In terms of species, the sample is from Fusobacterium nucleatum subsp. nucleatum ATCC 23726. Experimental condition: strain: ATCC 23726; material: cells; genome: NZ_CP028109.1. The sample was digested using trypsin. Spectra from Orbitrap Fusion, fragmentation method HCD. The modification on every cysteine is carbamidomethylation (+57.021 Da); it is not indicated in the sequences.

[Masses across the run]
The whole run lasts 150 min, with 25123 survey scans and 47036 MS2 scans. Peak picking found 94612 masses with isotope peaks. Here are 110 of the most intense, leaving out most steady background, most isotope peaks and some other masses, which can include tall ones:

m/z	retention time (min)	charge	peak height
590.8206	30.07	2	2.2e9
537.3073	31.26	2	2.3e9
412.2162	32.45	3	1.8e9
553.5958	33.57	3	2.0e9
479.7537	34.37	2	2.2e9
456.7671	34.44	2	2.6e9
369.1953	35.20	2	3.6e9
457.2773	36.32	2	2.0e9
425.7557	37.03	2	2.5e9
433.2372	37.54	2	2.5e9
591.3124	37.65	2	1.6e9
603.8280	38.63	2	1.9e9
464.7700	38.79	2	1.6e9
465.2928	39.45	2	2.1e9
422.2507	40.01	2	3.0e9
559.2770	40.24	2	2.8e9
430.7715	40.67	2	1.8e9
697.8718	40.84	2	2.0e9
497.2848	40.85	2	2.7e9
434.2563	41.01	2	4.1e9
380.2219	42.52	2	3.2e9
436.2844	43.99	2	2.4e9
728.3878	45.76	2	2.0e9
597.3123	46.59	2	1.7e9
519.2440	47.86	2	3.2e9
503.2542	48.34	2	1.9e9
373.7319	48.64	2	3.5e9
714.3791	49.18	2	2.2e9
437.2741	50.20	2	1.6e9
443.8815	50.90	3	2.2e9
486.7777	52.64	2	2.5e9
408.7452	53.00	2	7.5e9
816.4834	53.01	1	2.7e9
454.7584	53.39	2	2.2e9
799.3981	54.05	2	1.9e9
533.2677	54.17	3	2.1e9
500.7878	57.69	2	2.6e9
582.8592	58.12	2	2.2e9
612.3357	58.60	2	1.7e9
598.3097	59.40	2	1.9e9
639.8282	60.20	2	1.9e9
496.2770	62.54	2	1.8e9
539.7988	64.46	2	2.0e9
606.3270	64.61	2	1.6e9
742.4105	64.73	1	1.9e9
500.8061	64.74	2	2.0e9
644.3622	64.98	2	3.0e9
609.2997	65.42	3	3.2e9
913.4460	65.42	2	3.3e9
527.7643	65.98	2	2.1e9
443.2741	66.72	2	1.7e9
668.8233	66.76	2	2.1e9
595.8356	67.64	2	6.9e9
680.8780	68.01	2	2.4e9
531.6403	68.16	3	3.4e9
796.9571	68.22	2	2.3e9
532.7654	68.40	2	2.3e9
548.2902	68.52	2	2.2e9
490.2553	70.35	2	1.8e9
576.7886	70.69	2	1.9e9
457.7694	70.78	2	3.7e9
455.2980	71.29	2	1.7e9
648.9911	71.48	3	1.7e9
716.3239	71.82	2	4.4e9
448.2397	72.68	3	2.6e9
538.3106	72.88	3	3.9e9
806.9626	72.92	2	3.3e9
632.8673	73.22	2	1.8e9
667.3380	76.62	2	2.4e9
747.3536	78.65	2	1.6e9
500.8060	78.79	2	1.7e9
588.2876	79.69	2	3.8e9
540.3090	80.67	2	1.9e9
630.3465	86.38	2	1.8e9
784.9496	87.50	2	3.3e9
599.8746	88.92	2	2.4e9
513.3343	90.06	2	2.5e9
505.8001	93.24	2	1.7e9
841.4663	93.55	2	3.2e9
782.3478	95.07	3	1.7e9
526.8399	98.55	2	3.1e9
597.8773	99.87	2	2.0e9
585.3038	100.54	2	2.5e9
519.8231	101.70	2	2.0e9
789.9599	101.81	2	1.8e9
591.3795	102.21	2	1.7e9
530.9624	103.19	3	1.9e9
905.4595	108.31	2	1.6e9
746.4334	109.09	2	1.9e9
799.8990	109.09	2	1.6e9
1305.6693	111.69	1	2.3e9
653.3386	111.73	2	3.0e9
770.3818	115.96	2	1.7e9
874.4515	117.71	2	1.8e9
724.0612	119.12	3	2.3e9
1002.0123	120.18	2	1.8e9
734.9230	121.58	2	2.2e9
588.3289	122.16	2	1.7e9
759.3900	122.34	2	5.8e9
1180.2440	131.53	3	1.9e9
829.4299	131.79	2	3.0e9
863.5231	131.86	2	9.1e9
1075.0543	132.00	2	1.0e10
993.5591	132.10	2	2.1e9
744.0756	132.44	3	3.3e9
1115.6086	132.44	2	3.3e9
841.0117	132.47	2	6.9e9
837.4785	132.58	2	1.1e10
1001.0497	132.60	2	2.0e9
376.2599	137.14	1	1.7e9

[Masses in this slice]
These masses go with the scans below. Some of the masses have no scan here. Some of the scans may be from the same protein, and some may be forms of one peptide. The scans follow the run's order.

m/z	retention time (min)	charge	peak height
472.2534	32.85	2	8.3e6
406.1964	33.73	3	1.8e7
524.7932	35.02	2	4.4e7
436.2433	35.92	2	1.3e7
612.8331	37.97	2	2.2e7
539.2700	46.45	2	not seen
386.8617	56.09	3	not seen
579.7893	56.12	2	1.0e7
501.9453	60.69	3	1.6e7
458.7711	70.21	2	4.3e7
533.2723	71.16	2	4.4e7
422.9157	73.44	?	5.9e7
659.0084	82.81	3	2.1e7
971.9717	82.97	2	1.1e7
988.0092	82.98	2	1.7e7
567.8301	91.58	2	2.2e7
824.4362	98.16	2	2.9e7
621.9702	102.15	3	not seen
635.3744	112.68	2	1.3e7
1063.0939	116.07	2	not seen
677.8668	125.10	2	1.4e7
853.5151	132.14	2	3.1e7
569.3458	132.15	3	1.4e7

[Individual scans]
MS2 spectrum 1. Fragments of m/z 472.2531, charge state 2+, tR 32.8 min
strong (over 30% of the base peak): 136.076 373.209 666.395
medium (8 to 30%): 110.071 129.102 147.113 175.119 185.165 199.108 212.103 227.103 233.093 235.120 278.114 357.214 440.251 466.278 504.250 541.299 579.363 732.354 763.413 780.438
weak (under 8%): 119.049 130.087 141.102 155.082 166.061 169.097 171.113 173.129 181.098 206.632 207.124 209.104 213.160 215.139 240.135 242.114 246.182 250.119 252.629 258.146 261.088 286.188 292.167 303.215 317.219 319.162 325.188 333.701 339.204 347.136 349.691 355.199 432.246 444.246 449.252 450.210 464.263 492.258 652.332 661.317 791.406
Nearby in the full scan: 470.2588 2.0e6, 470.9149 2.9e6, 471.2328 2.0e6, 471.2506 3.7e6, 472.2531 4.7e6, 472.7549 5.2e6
Ions assigned:
ion	m/z
y(1) +R	175.119
y(2) +K	303.215
y(3) +Y	466.278
y(4) +L	579.363
y(5) +S	666.395
y(5)++	333.701
y(6) +N	780.438
b(2) +YN	278.114
y(2)-NH3	286.188
y(3)-NH3	449.252
y(5)-NH3++	325.188
y(6)-NH3	763.413
b(2)-NH3	261.088
b(3)-H2O	347.136
a(2)	250.119
immonium Y	136.076
Candidate: YNSLYKR (prob. 99%)

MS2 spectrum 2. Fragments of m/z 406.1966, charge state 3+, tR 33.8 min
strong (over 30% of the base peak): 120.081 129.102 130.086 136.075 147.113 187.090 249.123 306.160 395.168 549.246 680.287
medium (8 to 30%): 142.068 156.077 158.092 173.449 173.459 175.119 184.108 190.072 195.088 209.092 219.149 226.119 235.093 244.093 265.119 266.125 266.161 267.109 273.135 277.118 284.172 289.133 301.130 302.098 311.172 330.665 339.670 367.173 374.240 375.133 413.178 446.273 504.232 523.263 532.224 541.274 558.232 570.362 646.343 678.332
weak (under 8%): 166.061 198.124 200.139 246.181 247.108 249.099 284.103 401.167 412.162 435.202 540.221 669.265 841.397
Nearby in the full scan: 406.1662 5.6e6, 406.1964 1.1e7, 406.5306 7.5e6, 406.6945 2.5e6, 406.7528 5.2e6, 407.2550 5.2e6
Ions assigned:
ion	m/z
y(1) +K	147.113
y(2) +H	284.172
y(5) +GAE	541.274
y(6) +H	678.332
y(6)++	339.670
y(7) +Y	841.397
b(6)++	367.173
y(1)-H2O	129.102
y(1)-NH3	130.086
y(2)-H2O	266.161
y(5)-H2O	523.263
y(6)-H2O++	330.665
a(2)	219.149
int HGA	266.125
int HGAE	395.168
immonium F	120.081
immonium Y	136.075
Candidate: VFEYHGAEHK (prob. 99%)

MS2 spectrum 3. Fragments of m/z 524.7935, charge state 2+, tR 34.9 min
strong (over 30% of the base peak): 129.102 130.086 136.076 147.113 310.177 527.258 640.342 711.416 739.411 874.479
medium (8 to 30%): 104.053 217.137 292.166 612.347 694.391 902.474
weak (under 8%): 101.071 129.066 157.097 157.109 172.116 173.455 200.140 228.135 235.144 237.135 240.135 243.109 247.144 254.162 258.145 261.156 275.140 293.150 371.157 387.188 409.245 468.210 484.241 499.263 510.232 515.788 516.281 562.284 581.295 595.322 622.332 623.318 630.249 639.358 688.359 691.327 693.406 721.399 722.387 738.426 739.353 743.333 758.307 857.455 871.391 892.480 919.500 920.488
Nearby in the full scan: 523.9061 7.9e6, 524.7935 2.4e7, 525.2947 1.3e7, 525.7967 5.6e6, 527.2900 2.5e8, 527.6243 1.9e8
Ions assigned:
ion	m/z
y(1) +K	147.113
y(2) +Y	310.177
y(3) +V	409.245
y(8)	892.480
b(2) +RP	254.162
b(5) +SGE	527.258
b(6) +I	640.342
b(7) +V	739.411
b(8) +Y	902.474
y(1)-H2O	129.102
y(1)-NH3	130.086
y(2)-H2O	292.166
y(2)-NH3	293.150
b(2)-NH3	237.135
b(5)-NH3	510.232
b(6)-H2O	622.332
b(6)-NH3	623.318
b(7)-H2O	721.399
b(7)-NH3	722.387
a(5)	499.263
a(6)	612.347
a(7)	711.416
a(8)	874.479
parent-H2O++	515.788
parent-NH3++	516.281
int PSGE	371.157
int SGEI	387.188
int PSGEI	484.241
immonium Y	136.076
Candidate: RPSGEIVYK (prob. 99%)

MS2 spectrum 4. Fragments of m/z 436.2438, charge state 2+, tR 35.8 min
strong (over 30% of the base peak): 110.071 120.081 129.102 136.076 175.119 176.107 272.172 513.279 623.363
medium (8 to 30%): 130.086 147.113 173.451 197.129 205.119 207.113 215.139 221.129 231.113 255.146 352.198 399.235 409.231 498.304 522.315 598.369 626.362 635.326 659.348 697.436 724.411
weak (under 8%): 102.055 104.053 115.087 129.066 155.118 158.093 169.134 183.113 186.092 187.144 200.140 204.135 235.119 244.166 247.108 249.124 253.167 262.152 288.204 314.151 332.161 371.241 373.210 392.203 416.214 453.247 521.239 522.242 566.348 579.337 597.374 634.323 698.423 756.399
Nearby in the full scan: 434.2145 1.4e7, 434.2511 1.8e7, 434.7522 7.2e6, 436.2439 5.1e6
Ions assigned:
ion	m/z
y(1) +R	175.119
y(2) +P	272.172
y(3) +H	409.231
y(4) +L	522.315
y(5) +T	623.363
y(6) +T	724.411
b(2) +FT	249.124
y(1)-NH3	158.093
y(2)-NH3	255.146
y(3)-NH3	392.203
b(2)-H2O	231.113
b(3)-H2O	332.161
a(2)	221.129
int TL-CO	187.144
int TL-H2O	197.129
int TL	215.139
int HP	235.119
int TLH	352.198
int TTLH	453.247
immonium H	110.071
immonium F	120.081
Candidate: FTTLHPR (prob. 99%)

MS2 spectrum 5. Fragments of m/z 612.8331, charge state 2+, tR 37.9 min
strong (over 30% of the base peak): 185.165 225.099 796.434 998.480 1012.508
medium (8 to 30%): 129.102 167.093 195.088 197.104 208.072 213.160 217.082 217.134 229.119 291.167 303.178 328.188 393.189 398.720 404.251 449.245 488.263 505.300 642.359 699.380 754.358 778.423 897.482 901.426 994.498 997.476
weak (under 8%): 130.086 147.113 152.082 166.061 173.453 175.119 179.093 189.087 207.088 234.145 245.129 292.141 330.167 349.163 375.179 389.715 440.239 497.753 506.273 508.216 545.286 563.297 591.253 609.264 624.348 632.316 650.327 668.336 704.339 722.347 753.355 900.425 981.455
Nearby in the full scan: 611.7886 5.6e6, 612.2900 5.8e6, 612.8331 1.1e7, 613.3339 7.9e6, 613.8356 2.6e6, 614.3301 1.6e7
Ions assigned:
ion	m/z
y(1) +K	147.113
y(2) +S	234.145
y(3) +G	291.167
y(4) +I	404.251
y(5) +T	505.300
y(6) +H	642.359
y(7) +G	699.380
y(8) +P	796.434
y(8)++	398.720
y(9) +T	897.482
y(9)++	449.245
y(10) +D	1012.508
y(11)++ +I	563.297
b(2) +VI	213.160
b(3) +D	328.188
y(1)-H2O	129.102
y(1)-NH3	130.086
y(6)-H2O	624.348
y(8)-H2O	778.423
y(8)-H2O++	389.715
y(9)-H2O++	440.239
y(10)-H2O	994.498
y(10)-H2O++	497.753
a(2)	185.165
int GH-CO	167.093
int DT-CO	189.087
int GH	195.088
int DT	217.082
int ID	229.119
int PGH	292.141
int IDT	330.167
int TPGH	393.189
int PGHTI	506.273
Candidate: VIDTPGHTIGSK (prob. 99%)

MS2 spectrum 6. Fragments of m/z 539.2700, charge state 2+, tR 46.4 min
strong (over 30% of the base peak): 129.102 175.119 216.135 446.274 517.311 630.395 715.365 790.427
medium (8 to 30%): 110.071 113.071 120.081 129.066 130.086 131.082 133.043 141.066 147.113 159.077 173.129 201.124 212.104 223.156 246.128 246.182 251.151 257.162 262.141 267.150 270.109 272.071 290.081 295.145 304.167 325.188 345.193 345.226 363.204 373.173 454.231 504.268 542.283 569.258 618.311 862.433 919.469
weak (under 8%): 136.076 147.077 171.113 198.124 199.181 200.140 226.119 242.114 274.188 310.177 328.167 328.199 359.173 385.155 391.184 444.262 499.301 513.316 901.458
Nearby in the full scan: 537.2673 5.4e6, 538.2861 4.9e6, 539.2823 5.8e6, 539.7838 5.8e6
Ions assigned:
ion	m/z
y(1) +R	175.119
y(2) +V	274.188
y(3) +A	345.226
y(4) +T	446.274
y(5) +A	517.311
y(6) +L	630.395
y(7) +C	790.427
y(8) +E	919.469
b(2) +GT	159.077
y(2)-NH3	257.162
y(3)-NH3	328.199
y(5)-H2O	499.301
y(8)-H2O	901.458
b(2)-H2O	141.066
b(3)-H2O	270.109
a(2)	131.082
immonium C(cam)	133.043
Candidate: GTECLATAVR (prob. 99%)

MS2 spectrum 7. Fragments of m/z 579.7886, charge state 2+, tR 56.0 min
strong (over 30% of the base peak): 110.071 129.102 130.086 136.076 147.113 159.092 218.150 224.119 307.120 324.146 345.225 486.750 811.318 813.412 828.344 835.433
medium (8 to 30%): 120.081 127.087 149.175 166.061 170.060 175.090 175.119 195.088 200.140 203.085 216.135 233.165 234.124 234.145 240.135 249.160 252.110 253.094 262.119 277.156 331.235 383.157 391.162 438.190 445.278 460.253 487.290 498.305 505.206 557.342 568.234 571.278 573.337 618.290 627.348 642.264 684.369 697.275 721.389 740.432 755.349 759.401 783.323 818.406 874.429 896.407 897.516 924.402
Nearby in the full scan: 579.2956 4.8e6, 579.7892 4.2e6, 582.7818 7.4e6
Ions assigned:
ion	m/z
y(1) +K	147.113
y(2) +A	218.150
y(3) +I	331.235
y(4) +N	445.278
y(6) +FE	721.389
y(7) +N	835.433
y(8)++ +H	486.750
b(2) +WH	324.146
b(3) +N	438.190
b(6) +FEN	828.344
y(1)-H2O	129.102
y(1)-NH3	130.086
y(2)-H2O	200.140
y(7)-NH3	818.406
b(4)-NH3	568.234
b(5)-NH3	697.275
b(6)-NH3	811.318
b(7)-NH3	924.402
parent-NH3++	571.278
int NF-CO	234.124
int HN	252.110
int NF	262.119
int NFE	391.162
int NFEN	505.206
immonium H	110.071
immonium F	120.081
immonium W	159.092
Candidate: WHNFENIAK (prob. 99%)

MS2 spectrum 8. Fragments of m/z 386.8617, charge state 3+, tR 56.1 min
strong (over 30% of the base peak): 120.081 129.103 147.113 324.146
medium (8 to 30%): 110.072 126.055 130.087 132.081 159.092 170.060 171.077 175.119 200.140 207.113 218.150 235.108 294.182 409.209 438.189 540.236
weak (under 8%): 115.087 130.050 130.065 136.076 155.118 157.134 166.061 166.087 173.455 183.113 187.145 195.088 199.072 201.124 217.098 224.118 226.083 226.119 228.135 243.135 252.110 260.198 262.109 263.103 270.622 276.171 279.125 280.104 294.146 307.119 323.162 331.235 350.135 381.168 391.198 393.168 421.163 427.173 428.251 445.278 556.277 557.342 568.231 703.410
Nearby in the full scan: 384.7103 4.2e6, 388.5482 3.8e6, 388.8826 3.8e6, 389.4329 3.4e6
Same neutral mass as scan 7, at another charge and at about the same time. The peaks in common include that scan's b(2), b(3), y(1), y(2), y(3) and y(4).
Ions assigned:
ion	m/z
y(1) +K	147.113
y(2) +A	218.150
y(3) +I	331.235
y(4) +N	445.278
b(2) +WH	324.146
b(3) +N	438.189
y(1)-H2O	129.103
y(1)-NH3	130.087
y(2)-H2O	200.140
y(2)-NH3	201.124
y(4)-NH3	428.251
b(3)-NH3	421.163
b(4)-NH3	568.231
int NI	228.135
int HN	252.110
immonium H	110.072
immonium F	120.081
immonium W	159.092
Candidate: WHNFENIAK (prob. 99%)

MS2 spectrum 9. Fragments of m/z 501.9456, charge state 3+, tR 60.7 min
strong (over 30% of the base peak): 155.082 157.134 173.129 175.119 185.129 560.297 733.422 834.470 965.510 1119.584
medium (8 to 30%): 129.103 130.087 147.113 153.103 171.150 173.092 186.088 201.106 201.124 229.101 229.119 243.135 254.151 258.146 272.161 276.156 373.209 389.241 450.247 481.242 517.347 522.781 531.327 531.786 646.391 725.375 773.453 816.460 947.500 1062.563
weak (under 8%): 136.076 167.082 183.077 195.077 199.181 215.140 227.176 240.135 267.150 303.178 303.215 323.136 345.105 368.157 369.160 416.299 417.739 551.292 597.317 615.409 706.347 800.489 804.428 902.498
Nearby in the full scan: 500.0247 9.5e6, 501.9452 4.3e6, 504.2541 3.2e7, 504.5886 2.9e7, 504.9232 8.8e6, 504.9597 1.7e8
Ions assigned:
ion	m/z
y(1) +R	175.119
y(2) +K	303.215
y(3) +I	416.299
y(4) +T	517.347
y(5) +E	646.391
y(6) +S	733.422
y(7) +T	834.470
y(7)++	417.739
y(8) +M	965.510
y(9) +P	1062.563
y(9)++	531.786
y(10) +G	1119.584
y(10)++	560.297
b(2) +IA	185.129
b(3) +S	272.161
y(7)-H2O	816.460
y(8)-H2O	947.500
y(9)-H2O++	522.781
y(10)-H2O++	551.292
b(3)-H2O	254.151
a(2)	157.134
int GP	155.082
int SI-CO	173.129
int PM-CO	201.106
int SI	201.124
int TI	215.140
int PM	229.101
int SIG-H2O	240.135
int SIG	258.146
Candidate: IASIGPMTSETIKR (prob. 99%)

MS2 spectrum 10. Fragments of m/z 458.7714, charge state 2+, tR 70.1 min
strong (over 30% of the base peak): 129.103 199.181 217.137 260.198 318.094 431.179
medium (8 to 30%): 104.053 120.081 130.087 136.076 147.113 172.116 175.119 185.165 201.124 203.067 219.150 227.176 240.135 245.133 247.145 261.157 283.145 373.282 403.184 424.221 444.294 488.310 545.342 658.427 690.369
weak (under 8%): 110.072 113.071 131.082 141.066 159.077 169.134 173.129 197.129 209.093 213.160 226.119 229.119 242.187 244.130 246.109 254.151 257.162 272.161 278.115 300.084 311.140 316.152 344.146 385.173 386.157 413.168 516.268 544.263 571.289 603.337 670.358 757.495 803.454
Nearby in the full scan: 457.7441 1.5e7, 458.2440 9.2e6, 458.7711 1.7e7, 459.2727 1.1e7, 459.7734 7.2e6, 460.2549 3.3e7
Ions assigned:
ion	m/z
y(1) +K	147.113
y(2) +L	260.198
y(3) +I	373.282
y(4) +D	488.310
y(5) +D	603.337
y(6) +S	690.369
y(7) +I	803.454
b(2) +LI	227.176
b(5) +SDD	544.263
y(1)-H2O	129.103
y(1)-NH3	130.087
y(2)-H2O	242.187
a(2)	199.181
a(5)	516.268
int SDD-H2O	300.084
int ISD	316.152
int SDD	318.094
int DDI	344.146
int ISDD	431.179
Candidate: LISDDILK (prob. 99%)

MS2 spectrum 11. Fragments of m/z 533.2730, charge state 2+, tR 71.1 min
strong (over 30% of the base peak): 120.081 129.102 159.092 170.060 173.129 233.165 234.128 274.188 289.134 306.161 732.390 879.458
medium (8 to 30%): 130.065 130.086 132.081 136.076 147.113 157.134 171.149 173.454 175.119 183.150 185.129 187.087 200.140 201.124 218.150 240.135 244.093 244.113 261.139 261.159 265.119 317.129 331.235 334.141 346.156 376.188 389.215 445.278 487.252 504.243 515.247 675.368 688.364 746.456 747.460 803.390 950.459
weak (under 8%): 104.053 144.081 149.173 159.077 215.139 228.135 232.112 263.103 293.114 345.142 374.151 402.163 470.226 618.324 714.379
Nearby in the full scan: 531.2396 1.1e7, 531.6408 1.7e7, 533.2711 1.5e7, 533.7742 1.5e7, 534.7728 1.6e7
Ions assigned:
ion	m/z
y(1) +K	147.113
y(2) +A	218.150
y(3) +L	331.235
y(4) +N	445.278
y(6) +TE	675.368
y(7) +G	732.390
y(8) +F	879.458
y(1)-H2O	129.102
y(1)-NH3	130.086
y(2)-H2O	200.140
y(2)-NH3	201.124
y(7)-H2O	714.379
a(2)	306.161
int TEN	345.142
int GTEN	402.163
immonium F	120.081
immonium W	159.092
Candidate: WFGTENLAK (prob. 99%)

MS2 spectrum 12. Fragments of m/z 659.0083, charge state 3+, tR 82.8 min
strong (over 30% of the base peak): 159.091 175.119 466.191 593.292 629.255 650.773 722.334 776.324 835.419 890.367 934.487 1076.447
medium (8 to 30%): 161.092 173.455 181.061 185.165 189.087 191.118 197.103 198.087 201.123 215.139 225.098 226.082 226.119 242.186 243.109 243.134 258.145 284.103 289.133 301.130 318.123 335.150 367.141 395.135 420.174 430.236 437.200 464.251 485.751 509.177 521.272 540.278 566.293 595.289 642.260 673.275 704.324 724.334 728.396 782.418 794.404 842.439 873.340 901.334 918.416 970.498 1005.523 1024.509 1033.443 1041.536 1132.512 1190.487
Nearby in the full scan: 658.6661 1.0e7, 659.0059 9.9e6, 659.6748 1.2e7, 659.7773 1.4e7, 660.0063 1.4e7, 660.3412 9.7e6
Ions assigned:
ion	m/z
y(1) +R	175.119
y(3) +MM	437.200
y(5) +GV	593.292
y(6) +E	722.334
y(7) +I	835.419
y(8) +V	934.487
y(9) +A	1005.523
b(2) +ST	189.087
b(7)	728.396
b(9) +GG	842.439
b(10) +Q	970.498
b(10)++	485.751
b(11) +A	1041.536
b(11)++	521.272
y(2)-NH3	289.133
y(3)-NH3	420.174
y(6)-H2O	704.324
b(11)-NH3	1024.509
a(2)	161.092
int SIG	258.145
int PSIGGQ	540.278
Candidate: STNKPSIGGQAVIEGVMMR (prob. 99%)
Probable co-eluting peptide: QNWNFYMCR [z=2] - b(2) 243.109, y(2) 335.150, y(3) 466.191, y(4) 629.255, y(5) 776.324, y(6) 890.367, y(7) 1076.447, y(8) 1190.487

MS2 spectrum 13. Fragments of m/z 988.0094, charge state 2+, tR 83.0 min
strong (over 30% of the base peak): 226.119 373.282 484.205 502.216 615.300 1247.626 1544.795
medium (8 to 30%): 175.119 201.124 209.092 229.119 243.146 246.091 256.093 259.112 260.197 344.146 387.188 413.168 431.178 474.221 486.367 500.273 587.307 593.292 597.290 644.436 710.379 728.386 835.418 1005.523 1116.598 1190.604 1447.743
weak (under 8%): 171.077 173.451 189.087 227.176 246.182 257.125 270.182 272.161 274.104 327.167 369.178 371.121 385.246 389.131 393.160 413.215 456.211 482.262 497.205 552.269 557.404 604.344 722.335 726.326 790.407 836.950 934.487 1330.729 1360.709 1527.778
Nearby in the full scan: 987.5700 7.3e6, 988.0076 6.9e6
The same neutral mass as scan 12, in a different charge state and at about the same time. The peaks in common include scan 12's b(2), y(1), y(5), y(6), y(7), y(8) and y(9).
Ions assigned:
ion	m/z
y(1) +R	175.119
y(5)	593.292
y(6) +E	722.335
y(7) +I	835.418
y(8) +V	934.487
y(9) +A	1005.523
y(11) +GQ	1190.604
y(12) +G	1247.626
y(13) +I	1360.709
y(14) +S	1447.743
y(15) +P	1544.795
y(16)++ +K	836.950
b(2) +ST	189.087
y(15)-NH3	1527.778
b(2)-H2O	171.077
b(4)-H2O	413.215
b(7)-H2O	710.379
int SI	201.124
int NK	243.146
int GQA	257.125
Candidate: STNKPSIGGQAVIEGVMMR (prob. 99%)

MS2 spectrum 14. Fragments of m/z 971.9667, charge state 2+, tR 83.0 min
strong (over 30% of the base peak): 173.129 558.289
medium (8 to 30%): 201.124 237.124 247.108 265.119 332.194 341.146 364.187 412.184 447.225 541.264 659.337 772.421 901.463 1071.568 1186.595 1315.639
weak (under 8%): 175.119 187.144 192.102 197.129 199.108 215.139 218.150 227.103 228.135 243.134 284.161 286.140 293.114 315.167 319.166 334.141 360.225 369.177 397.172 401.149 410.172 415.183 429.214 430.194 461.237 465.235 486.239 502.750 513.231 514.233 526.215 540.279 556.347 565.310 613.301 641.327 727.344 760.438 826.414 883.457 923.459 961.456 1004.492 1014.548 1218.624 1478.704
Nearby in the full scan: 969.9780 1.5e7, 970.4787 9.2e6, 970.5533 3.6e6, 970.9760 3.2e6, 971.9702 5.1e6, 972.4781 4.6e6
Ions assigned:
ion	m/z
y(2) +AK	218.150
y(3) +N	332.194
y(4) +E	461.237
y(5) +P	558.289
y(6) +T	659.337
y(7) +L	772.421
y(8) +E	901.463
y(9) +L	1014.548
y(10) +G	1071.568
y(11) +N(+0.98)	1186.595
y(12) +E	1315.639
y(13) +Y	1478.704
b(2) +SI	201.124
b(3) +Y	364.187
b(4) +T	465.235
y(3)-NH3	315.167
y(5)-H2O	540.279
y(5)-NH3	541.264
y(6)-H2O	641.327
y(8)-H2O	883.457
b(4)-H2O	447.225
a(2)	173.129
int LT-CO	187.144
int LT-H2O	197.129
int TP	199.108
int LT	215.139
int PE	227.103
int YT-CO	237.124
int LE	243.134
int YT-H2O	247.108
int YT	265.119
int N(+0.98)GL	286.140
int YE	293.114
int PEN	341.146
int PENA	412.184
int EN(+0.98)GL	415.183
Candidate: SIYTYEN(+0.98)GLELTPENAK (prob. 99%)

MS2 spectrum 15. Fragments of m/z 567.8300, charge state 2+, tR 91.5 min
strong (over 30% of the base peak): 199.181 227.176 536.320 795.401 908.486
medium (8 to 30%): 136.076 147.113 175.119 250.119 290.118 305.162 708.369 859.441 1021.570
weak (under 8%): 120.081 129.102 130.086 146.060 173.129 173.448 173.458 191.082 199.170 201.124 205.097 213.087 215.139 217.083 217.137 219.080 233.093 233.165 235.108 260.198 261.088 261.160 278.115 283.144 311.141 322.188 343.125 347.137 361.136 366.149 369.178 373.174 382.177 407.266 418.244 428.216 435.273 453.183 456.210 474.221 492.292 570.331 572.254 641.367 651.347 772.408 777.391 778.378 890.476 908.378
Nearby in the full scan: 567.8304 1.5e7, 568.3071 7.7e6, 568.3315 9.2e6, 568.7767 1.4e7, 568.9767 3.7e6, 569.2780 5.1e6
Ions assigned:
ion	m/z
y(1) +R	175.119
y(2) +F	322.188
y(3) +L	435.273
y(4) +T	536.320
y(5) +D	651.347
y(6) +G	708.369
y(7) +S	795.401
y(8) +I	908.486
y(9) +L	1021.570
b(2) +IL	227.176
y(2)-NH3	305.162
y(3)-NH3	418.244
y(7)-H2O	777.391
y(7)-NH3	778.378
y(8)-H2O	890.476
a(2)	199.181
int IS-CO	173.129
int IS	201.124
int TL	215.139
int DT	217.083
int LF-CO	233.165
int LF	261.160
int SGDT	361.136
int ISGD	373.174
immonium F	120.081
Candidate: ILISGDTLFR (prob. 99%)
Probable co-eluting peptide: NYSMAYFLK [z=2] - y(1) 147.113, y(2) 260.198, b(2) 278.115, y(3) 407.266, y(4) 570.331, y(5) 641.367, y(6) 772.408, y(7) 859.441

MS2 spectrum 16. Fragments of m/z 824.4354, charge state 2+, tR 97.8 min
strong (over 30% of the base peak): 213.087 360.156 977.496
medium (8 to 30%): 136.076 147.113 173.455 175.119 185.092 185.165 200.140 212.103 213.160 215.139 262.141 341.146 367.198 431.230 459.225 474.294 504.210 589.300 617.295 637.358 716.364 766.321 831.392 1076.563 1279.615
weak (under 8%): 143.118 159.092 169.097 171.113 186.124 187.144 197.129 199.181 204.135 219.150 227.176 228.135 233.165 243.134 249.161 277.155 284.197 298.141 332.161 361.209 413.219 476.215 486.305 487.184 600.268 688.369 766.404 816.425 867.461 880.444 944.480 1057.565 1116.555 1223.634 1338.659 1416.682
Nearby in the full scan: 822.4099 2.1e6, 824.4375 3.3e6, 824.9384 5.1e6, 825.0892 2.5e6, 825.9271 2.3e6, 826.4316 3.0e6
Ions assigned:
ion	m/z
y(1) +K	147.113
y(2) +D	262.141
y(3) +V	361.209
y(4) +L	474.294
y(5) +Y	637.358
y(6) +E	766.404
y(7) +N	880.444
y(8) +P	977.496
y(9) +V	1076.563
y(10) +F	1223.634
y(11) +D	1338.659
b(2) +IV	213.160
a(2)	185.165
int PNE	341.146
int PDF	360.156
int VPDF	459.225
int PNEY	504.210
int PNEYL	617.295
int PNEYLV	716.364
immonium Y	136.076
Candidate: IVPDFVPNEYLVDK (prob. 99%)

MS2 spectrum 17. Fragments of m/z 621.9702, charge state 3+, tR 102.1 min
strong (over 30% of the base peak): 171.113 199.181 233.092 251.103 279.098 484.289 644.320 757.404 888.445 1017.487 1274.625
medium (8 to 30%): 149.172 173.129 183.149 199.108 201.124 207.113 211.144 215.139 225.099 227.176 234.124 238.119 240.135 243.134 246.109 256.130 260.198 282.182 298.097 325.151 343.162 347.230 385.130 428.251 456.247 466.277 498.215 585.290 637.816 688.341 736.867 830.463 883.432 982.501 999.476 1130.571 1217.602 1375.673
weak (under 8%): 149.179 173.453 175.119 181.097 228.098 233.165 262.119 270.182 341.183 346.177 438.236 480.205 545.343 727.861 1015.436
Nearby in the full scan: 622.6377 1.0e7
Ions assigned:
ion	m/z
y(2) +LK	260.198
y(3) +S	347.230
y(4) +H	484.289
y(5) +C	644.320
y(6) +L	757.404
y(7) +M	888.445
y(8) +E	1017.487
y(9) +L	1130.571
y(10) +S	1217.602
y(11) +G	1274.625
y(11)++	637.816
y(12) +T	1375.673
y(12)++	688.341
y(13)++ +P	736.867
b(2) +YD	279.098
y(4)-H2O	466.277
y(8)-H2O	999.476
y(13)-H2O++	727.861
a(2)	251.103
int PT-CO	171.113
int SL-CO	173.129
int PT-H2O	181.097
int LP-CO	183.149
int PT	199.108
int SL	201.124
int LP	211.144
int LE-CO	215.139
int HS	225.099
int TGS-H2O	228.098
int PTG-H2O	238.119
int LE	243.134
int TGS	246.109
int PTG	256.130
int CH	298.097
int PTGS	343.162
int CHS	385.130
int PTGSL	456.247
int LCHS	498.215
int PTGSLE	585.290
Candidate: YDLPTGSLEMLCHSLK (prob. 99%)

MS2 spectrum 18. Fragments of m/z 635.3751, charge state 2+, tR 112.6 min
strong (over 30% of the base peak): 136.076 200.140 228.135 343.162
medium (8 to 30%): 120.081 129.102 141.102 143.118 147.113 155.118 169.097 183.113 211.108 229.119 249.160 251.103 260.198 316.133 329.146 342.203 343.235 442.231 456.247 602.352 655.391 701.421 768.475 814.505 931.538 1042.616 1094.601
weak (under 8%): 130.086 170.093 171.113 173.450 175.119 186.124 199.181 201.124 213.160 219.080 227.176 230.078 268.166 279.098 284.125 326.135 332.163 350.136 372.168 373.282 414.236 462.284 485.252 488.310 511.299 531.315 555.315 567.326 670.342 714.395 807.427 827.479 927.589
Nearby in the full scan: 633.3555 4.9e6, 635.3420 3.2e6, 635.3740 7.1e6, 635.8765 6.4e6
Ions assigned:
ion	m/z
y(1) +K	147.113
y(2) +I	260.198
y(3) +L	373.282
y(4) +D	488.310
y(5) +N	602.352
y(6) +V	701.421
y(7) +I	814.505
y(8) +L	927.589
y(9) +D	1042.616
b(2) +NL	228.135
b(3) +D	343.162
b(4) +L	456.247
y(1)-H2O	129.102
y(1)-NH3	130.086
b(2)-NH3	211.108
b(3)-NH3	326.135
a(2)	200.140
int LI-CO	199.181
int LD-CO	201.124
int IV	213.160
int LI	227.176
int LD	229.119
int ND	230.078
int VND	329.146
int LDL	342.203
Candidate: NLDLIVNDLIK (prob. 99%)
Probable co-eluting peptide: NIVDYADATILSFHPVK [z=3] - y(3) 343.235, b(4) 442.231, y(6) 714.395, y(7) 827.479

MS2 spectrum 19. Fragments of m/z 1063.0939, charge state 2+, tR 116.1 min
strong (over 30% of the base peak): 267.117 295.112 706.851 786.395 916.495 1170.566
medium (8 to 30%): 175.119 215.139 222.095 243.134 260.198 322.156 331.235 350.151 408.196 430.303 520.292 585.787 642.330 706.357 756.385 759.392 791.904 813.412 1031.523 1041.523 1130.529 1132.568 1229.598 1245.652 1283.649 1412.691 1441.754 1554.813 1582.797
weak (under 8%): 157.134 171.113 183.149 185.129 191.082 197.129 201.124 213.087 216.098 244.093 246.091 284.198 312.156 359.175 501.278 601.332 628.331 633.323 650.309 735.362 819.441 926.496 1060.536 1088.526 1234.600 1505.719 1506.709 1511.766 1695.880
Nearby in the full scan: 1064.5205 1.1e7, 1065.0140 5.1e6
Ions assigned:
ion	m/z
y(2) +IK	260.198
y(3) +A	331.235
y(4) +V	430.303
b(2) +IT	215.139
b(5) +TRE	601.332
b(7) +PD	813.412
b(8) +L	926.496
b(9) +D	1041.523
b(10) +E	1170.566
b(10)++	585.787
b(11) +L	1283.649
b(11)++	642.330
b(12) +E	1412.691
b(12)++	706.851
b(13) +V	1511.766
b(13)++	756.385
b(14) +A	1582.797
b(14)++	791.904
b(15) +I	1695.880
b(2)-H2O	197.129
b(11)-H2O++	633.323
a(14)	1554.813
int VAI	284.198
Candidate: ITTREPDLDELEVAIVAIK (prob. 99%)

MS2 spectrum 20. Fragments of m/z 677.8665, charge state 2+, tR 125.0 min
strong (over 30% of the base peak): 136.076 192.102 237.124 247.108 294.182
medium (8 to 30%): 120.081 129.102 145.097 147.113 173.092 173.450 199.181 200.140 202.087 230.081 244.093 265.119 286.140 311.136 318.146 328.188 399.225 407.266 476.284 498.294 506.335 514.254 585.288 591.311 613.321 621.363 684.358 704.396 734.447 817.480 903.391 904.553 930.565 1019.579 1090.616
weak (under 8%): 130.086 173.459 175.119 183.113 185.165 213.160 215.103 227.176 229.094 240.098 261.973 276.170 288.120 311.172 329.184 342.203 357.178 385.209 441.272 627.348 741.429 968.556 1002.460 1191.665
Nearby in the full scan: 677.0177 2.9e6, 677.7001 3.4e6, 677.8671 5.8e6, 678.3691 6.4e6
Ions assigned:
ion	m/z
y(1) +K	147.113
y(2) +F	294.182
y(3) +I	407.266
y(4) +V	506.335
y(5) +D	621.363
y(6) +L	734.447
y(8) +GL	904.553
y(9) +D	1019.579
y(10) +A	1090.616
y(11) +T	1191.665
b(2) +YT	265.119
y(1)-H2O	129.102
y(1)-NH3	130.086
y(2)-H2O	276.170
b(2)-H2O	247.108
b(3)-H2O	318.146
a(2)	237.124
int TA-CO	145.097
int TA	173.092
int VI-CO	185.165
int LL-CO	199.181
int VI	213.160
int DV	215.103
int LL	227.176
int ADG	244.093
int DGL	286.140
int TAD	288.120
int LDV	328.188
int LLD	342.203
int ADGL	357.178
int DGLL	399.225
int LLDV	441.272
immonium F	120.081
immonium Y	136.076
Candidate: YTADGLLDVIFK (prob. 99%)

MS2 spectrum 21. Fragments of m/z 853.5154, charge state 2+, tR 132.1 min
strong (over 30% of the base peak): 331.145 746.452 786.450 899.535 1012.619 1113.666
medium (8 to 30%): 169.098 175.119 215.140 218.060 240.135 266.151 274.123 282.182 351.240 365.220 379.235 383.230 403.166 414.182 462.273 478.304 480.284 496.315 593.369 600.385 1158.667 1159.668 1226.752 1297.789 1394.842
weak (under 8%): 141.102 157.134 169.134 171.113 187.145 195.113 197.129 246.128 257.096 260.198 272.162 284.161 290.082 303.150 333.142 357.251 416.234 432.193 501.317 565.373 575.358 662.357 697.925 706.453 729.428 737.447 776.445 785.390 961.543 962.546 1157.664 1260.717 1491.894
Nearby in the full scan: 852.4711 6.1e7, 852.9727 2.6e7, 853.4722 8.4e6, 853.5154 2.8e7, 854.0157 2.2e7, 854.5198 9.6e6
Ions assigned:
ion	m/z
y(1) +R	175.119
y(4) +VNL	501.317
y(5) +V	600.385
y(6) +E	729.428
y(7) +G	786.450
y(8) +I	899.535
y(9) +I	1012.619
y(10) +T	1113.666
y(11) +I	1226.752
y(12) +A	1297.789
y(13) +P	1394.842
y(13)++	697.925
y(14) +P	1491.894
y(14)++	746.452
b(2) +IT	215.140
b(5) +PPA	480.284
b(6) +I	593.369
y(14)-H2O++	737.447
b(2)-H2O	197.129
b(5)-H2O	462.273
b(6)-H2O	575.358
a(2)	187.145
a(6)	565.373
int PA-CO	141.102
int PA	169.098
int IG	171.113
int PP	195.113
int PPA	266.151
int PAI	282.182
int PPAI	379.235
int PAIT	383.230
int PAITI	496.315
Candidate: ITPPAITIIGEVVNLR (prob. 99%)

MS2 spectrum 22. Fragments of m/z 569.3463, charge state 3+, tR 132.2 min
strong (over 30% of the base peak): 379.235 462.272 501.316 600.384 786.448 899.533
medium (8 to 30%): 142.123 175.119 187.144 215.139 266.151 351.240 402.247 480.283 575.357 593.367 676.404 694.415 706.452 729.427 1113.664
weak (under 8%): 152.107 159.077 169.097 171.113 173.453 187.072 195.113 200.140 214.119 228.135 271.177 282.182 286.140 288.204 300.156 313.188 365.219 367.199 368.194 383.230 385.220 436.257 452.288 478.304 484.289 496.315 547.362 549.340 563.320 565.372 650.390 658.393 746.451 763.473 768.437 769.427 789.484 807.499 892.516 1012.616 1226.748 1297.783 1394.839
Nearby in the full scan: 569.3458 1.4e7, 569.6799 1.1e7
The same neutral mass as scan 21, at another charge and at about the same time. Shared peaks include that scan's y(7), y(8), y(9), y(10), y(11), y(12), y(13) and y(14)++.
Ions assigned:
ion	m/z
y(1) +R	175.119
y(2) +L	288.204
y(3) +N	402.247
y(4) +V	501.316
y(5) +V	600.384
y(6) +E	729.427
y(6)++	365.219
y(7) +G	786.448
y(8) +I	899.533
y(9) +I	1012.616
y(10) +T	1113.664
y(11) +I	1226.748
y(12) +A	1297.783
y(13) +P	1394.839
y(14)++ +P	746.451
b(2) +IT	215.139
b(5) +PPA	480.283
b(6) +I	593.367
b(7) +T	694.415
b(8) +I	807.499
y(2)-NH3	271.177
y(3)-NH3	385.220
y(4)-NH3	484.289
y(7)-H2O	768.437
y(7)-NH3	769.427
b(5)-H2O	462.272
b(6)-H2O	575.357
b(7)-H2O	676.404
b(8)-H2O	789.484
a(2)	187.144
a(5)	452.288
a(6)	565.372
int GE-CO	159.077
int PA	169.097
int IG	171.113
int GE	187.072
int PP	195.113
int NL-CO	200.140
int VN	214.119
int NL	228.135
int PPA	266.151
int PAI	282.182
int GEV	286.140
int IGE	300.156
int VVN	313.188
int TPPA	367.199
int PPAI	379.235
int PAIT	383.230
int PAITI	496.315
Candidate: ITPPAITIIGEVVNLR (prob. 99%)

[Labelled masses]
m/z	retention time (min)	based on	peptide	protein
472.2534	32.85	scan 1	YNSLYKR	cobA
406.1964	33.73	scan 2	VFEYHGAEHK	DUF1385 domain-containing protein (D5RCK8)
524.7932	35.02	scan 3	RPSGEIVYK	DUF1385 domain-containing protein (D5RCK8)
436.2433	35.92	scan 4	FTTLHPR	DUF1385 domain-containing protein (D5RCK8)
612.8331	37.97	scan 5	VIDTPGHTIGSK	Metallo-beta-lactamase domain protein (D5RD09)
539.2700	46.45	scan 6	GTECLATAVR	DUF1385 domain-containing protein (D5RCK8)
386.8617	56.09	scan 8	WHNFENIAK	cobA
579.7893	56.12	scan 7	WHNFENIAK	cobA
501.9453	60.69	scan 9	IASIGPMTSETIKR	cobA
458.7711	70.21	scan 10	LISDDILK	cobA
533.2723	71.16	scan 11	WFGTENLAK	cobA
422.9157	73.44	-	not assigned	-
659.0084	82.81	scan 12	STNKPSIGGQAVIEGVMMR	DUF1385 domain-containing protein (D5RCK8)
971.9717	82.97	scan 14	SIYTYEN(+0.98)GLELTPENAK	DUF1385 domain-containing protein (D5RCK8)
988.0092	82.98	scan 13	STNKPSIGGQAVIEGVMMR	DUF1385 domain-containing protein (D5RCK8)
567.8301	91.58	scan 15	ILISGDTLFR	Metallo-beta-lactamase domain protein (D5RD09)
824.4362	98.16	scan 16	IVPDFVPNEYLVDK	cobA
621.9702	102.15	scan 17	YDLPTGSLEMLCHSLK	Metallo-beta-lactamase domain protein (D5RD09)
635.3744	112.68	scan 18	NLDLIVNDLIK	cobA
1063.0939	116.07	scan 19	ITTREPDLDELEVAIVAIK	DUF1385 domain-containing protein (D5RCK8)
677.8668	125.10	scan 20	YTADGLLDVIFK	cobA
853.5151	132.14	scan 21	ITPPAITIIGEVVNLR	cobA
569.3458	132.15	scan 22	ITPPAITIIGEVVNLR	cobA

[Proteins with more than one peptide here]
- Scans 1, 7, 8, 9, 10, 11, 16, 18, 20, 21 and 22: 9 peptides of uroporphyrinogen-III C-methyltransferase (cobA, D5RAQ2). These scans cover residues 38-45, 154-162, 175-185, 224-239, 244-252, 343-356, 386-392, 449-462 and 474-485 of its 485 residues.
- Scans 2, 3, 4, 6, 12, 13, 14 and 19: 7 peptides of DUF1385 domain-containing protein (HMPREF0397_0943, D5RCK8). These scans cover residues 2-39, 154-180, 182-188 and 269-287 of its 302 residues.
- Scans 5, 15 and 17: 3 peptides of Metallo-beta-lactamase domain protein (HMPREF0397_1094, D5RD09). These scans cover residues 123-134, 143-152 and 158-173 of its 207 residues.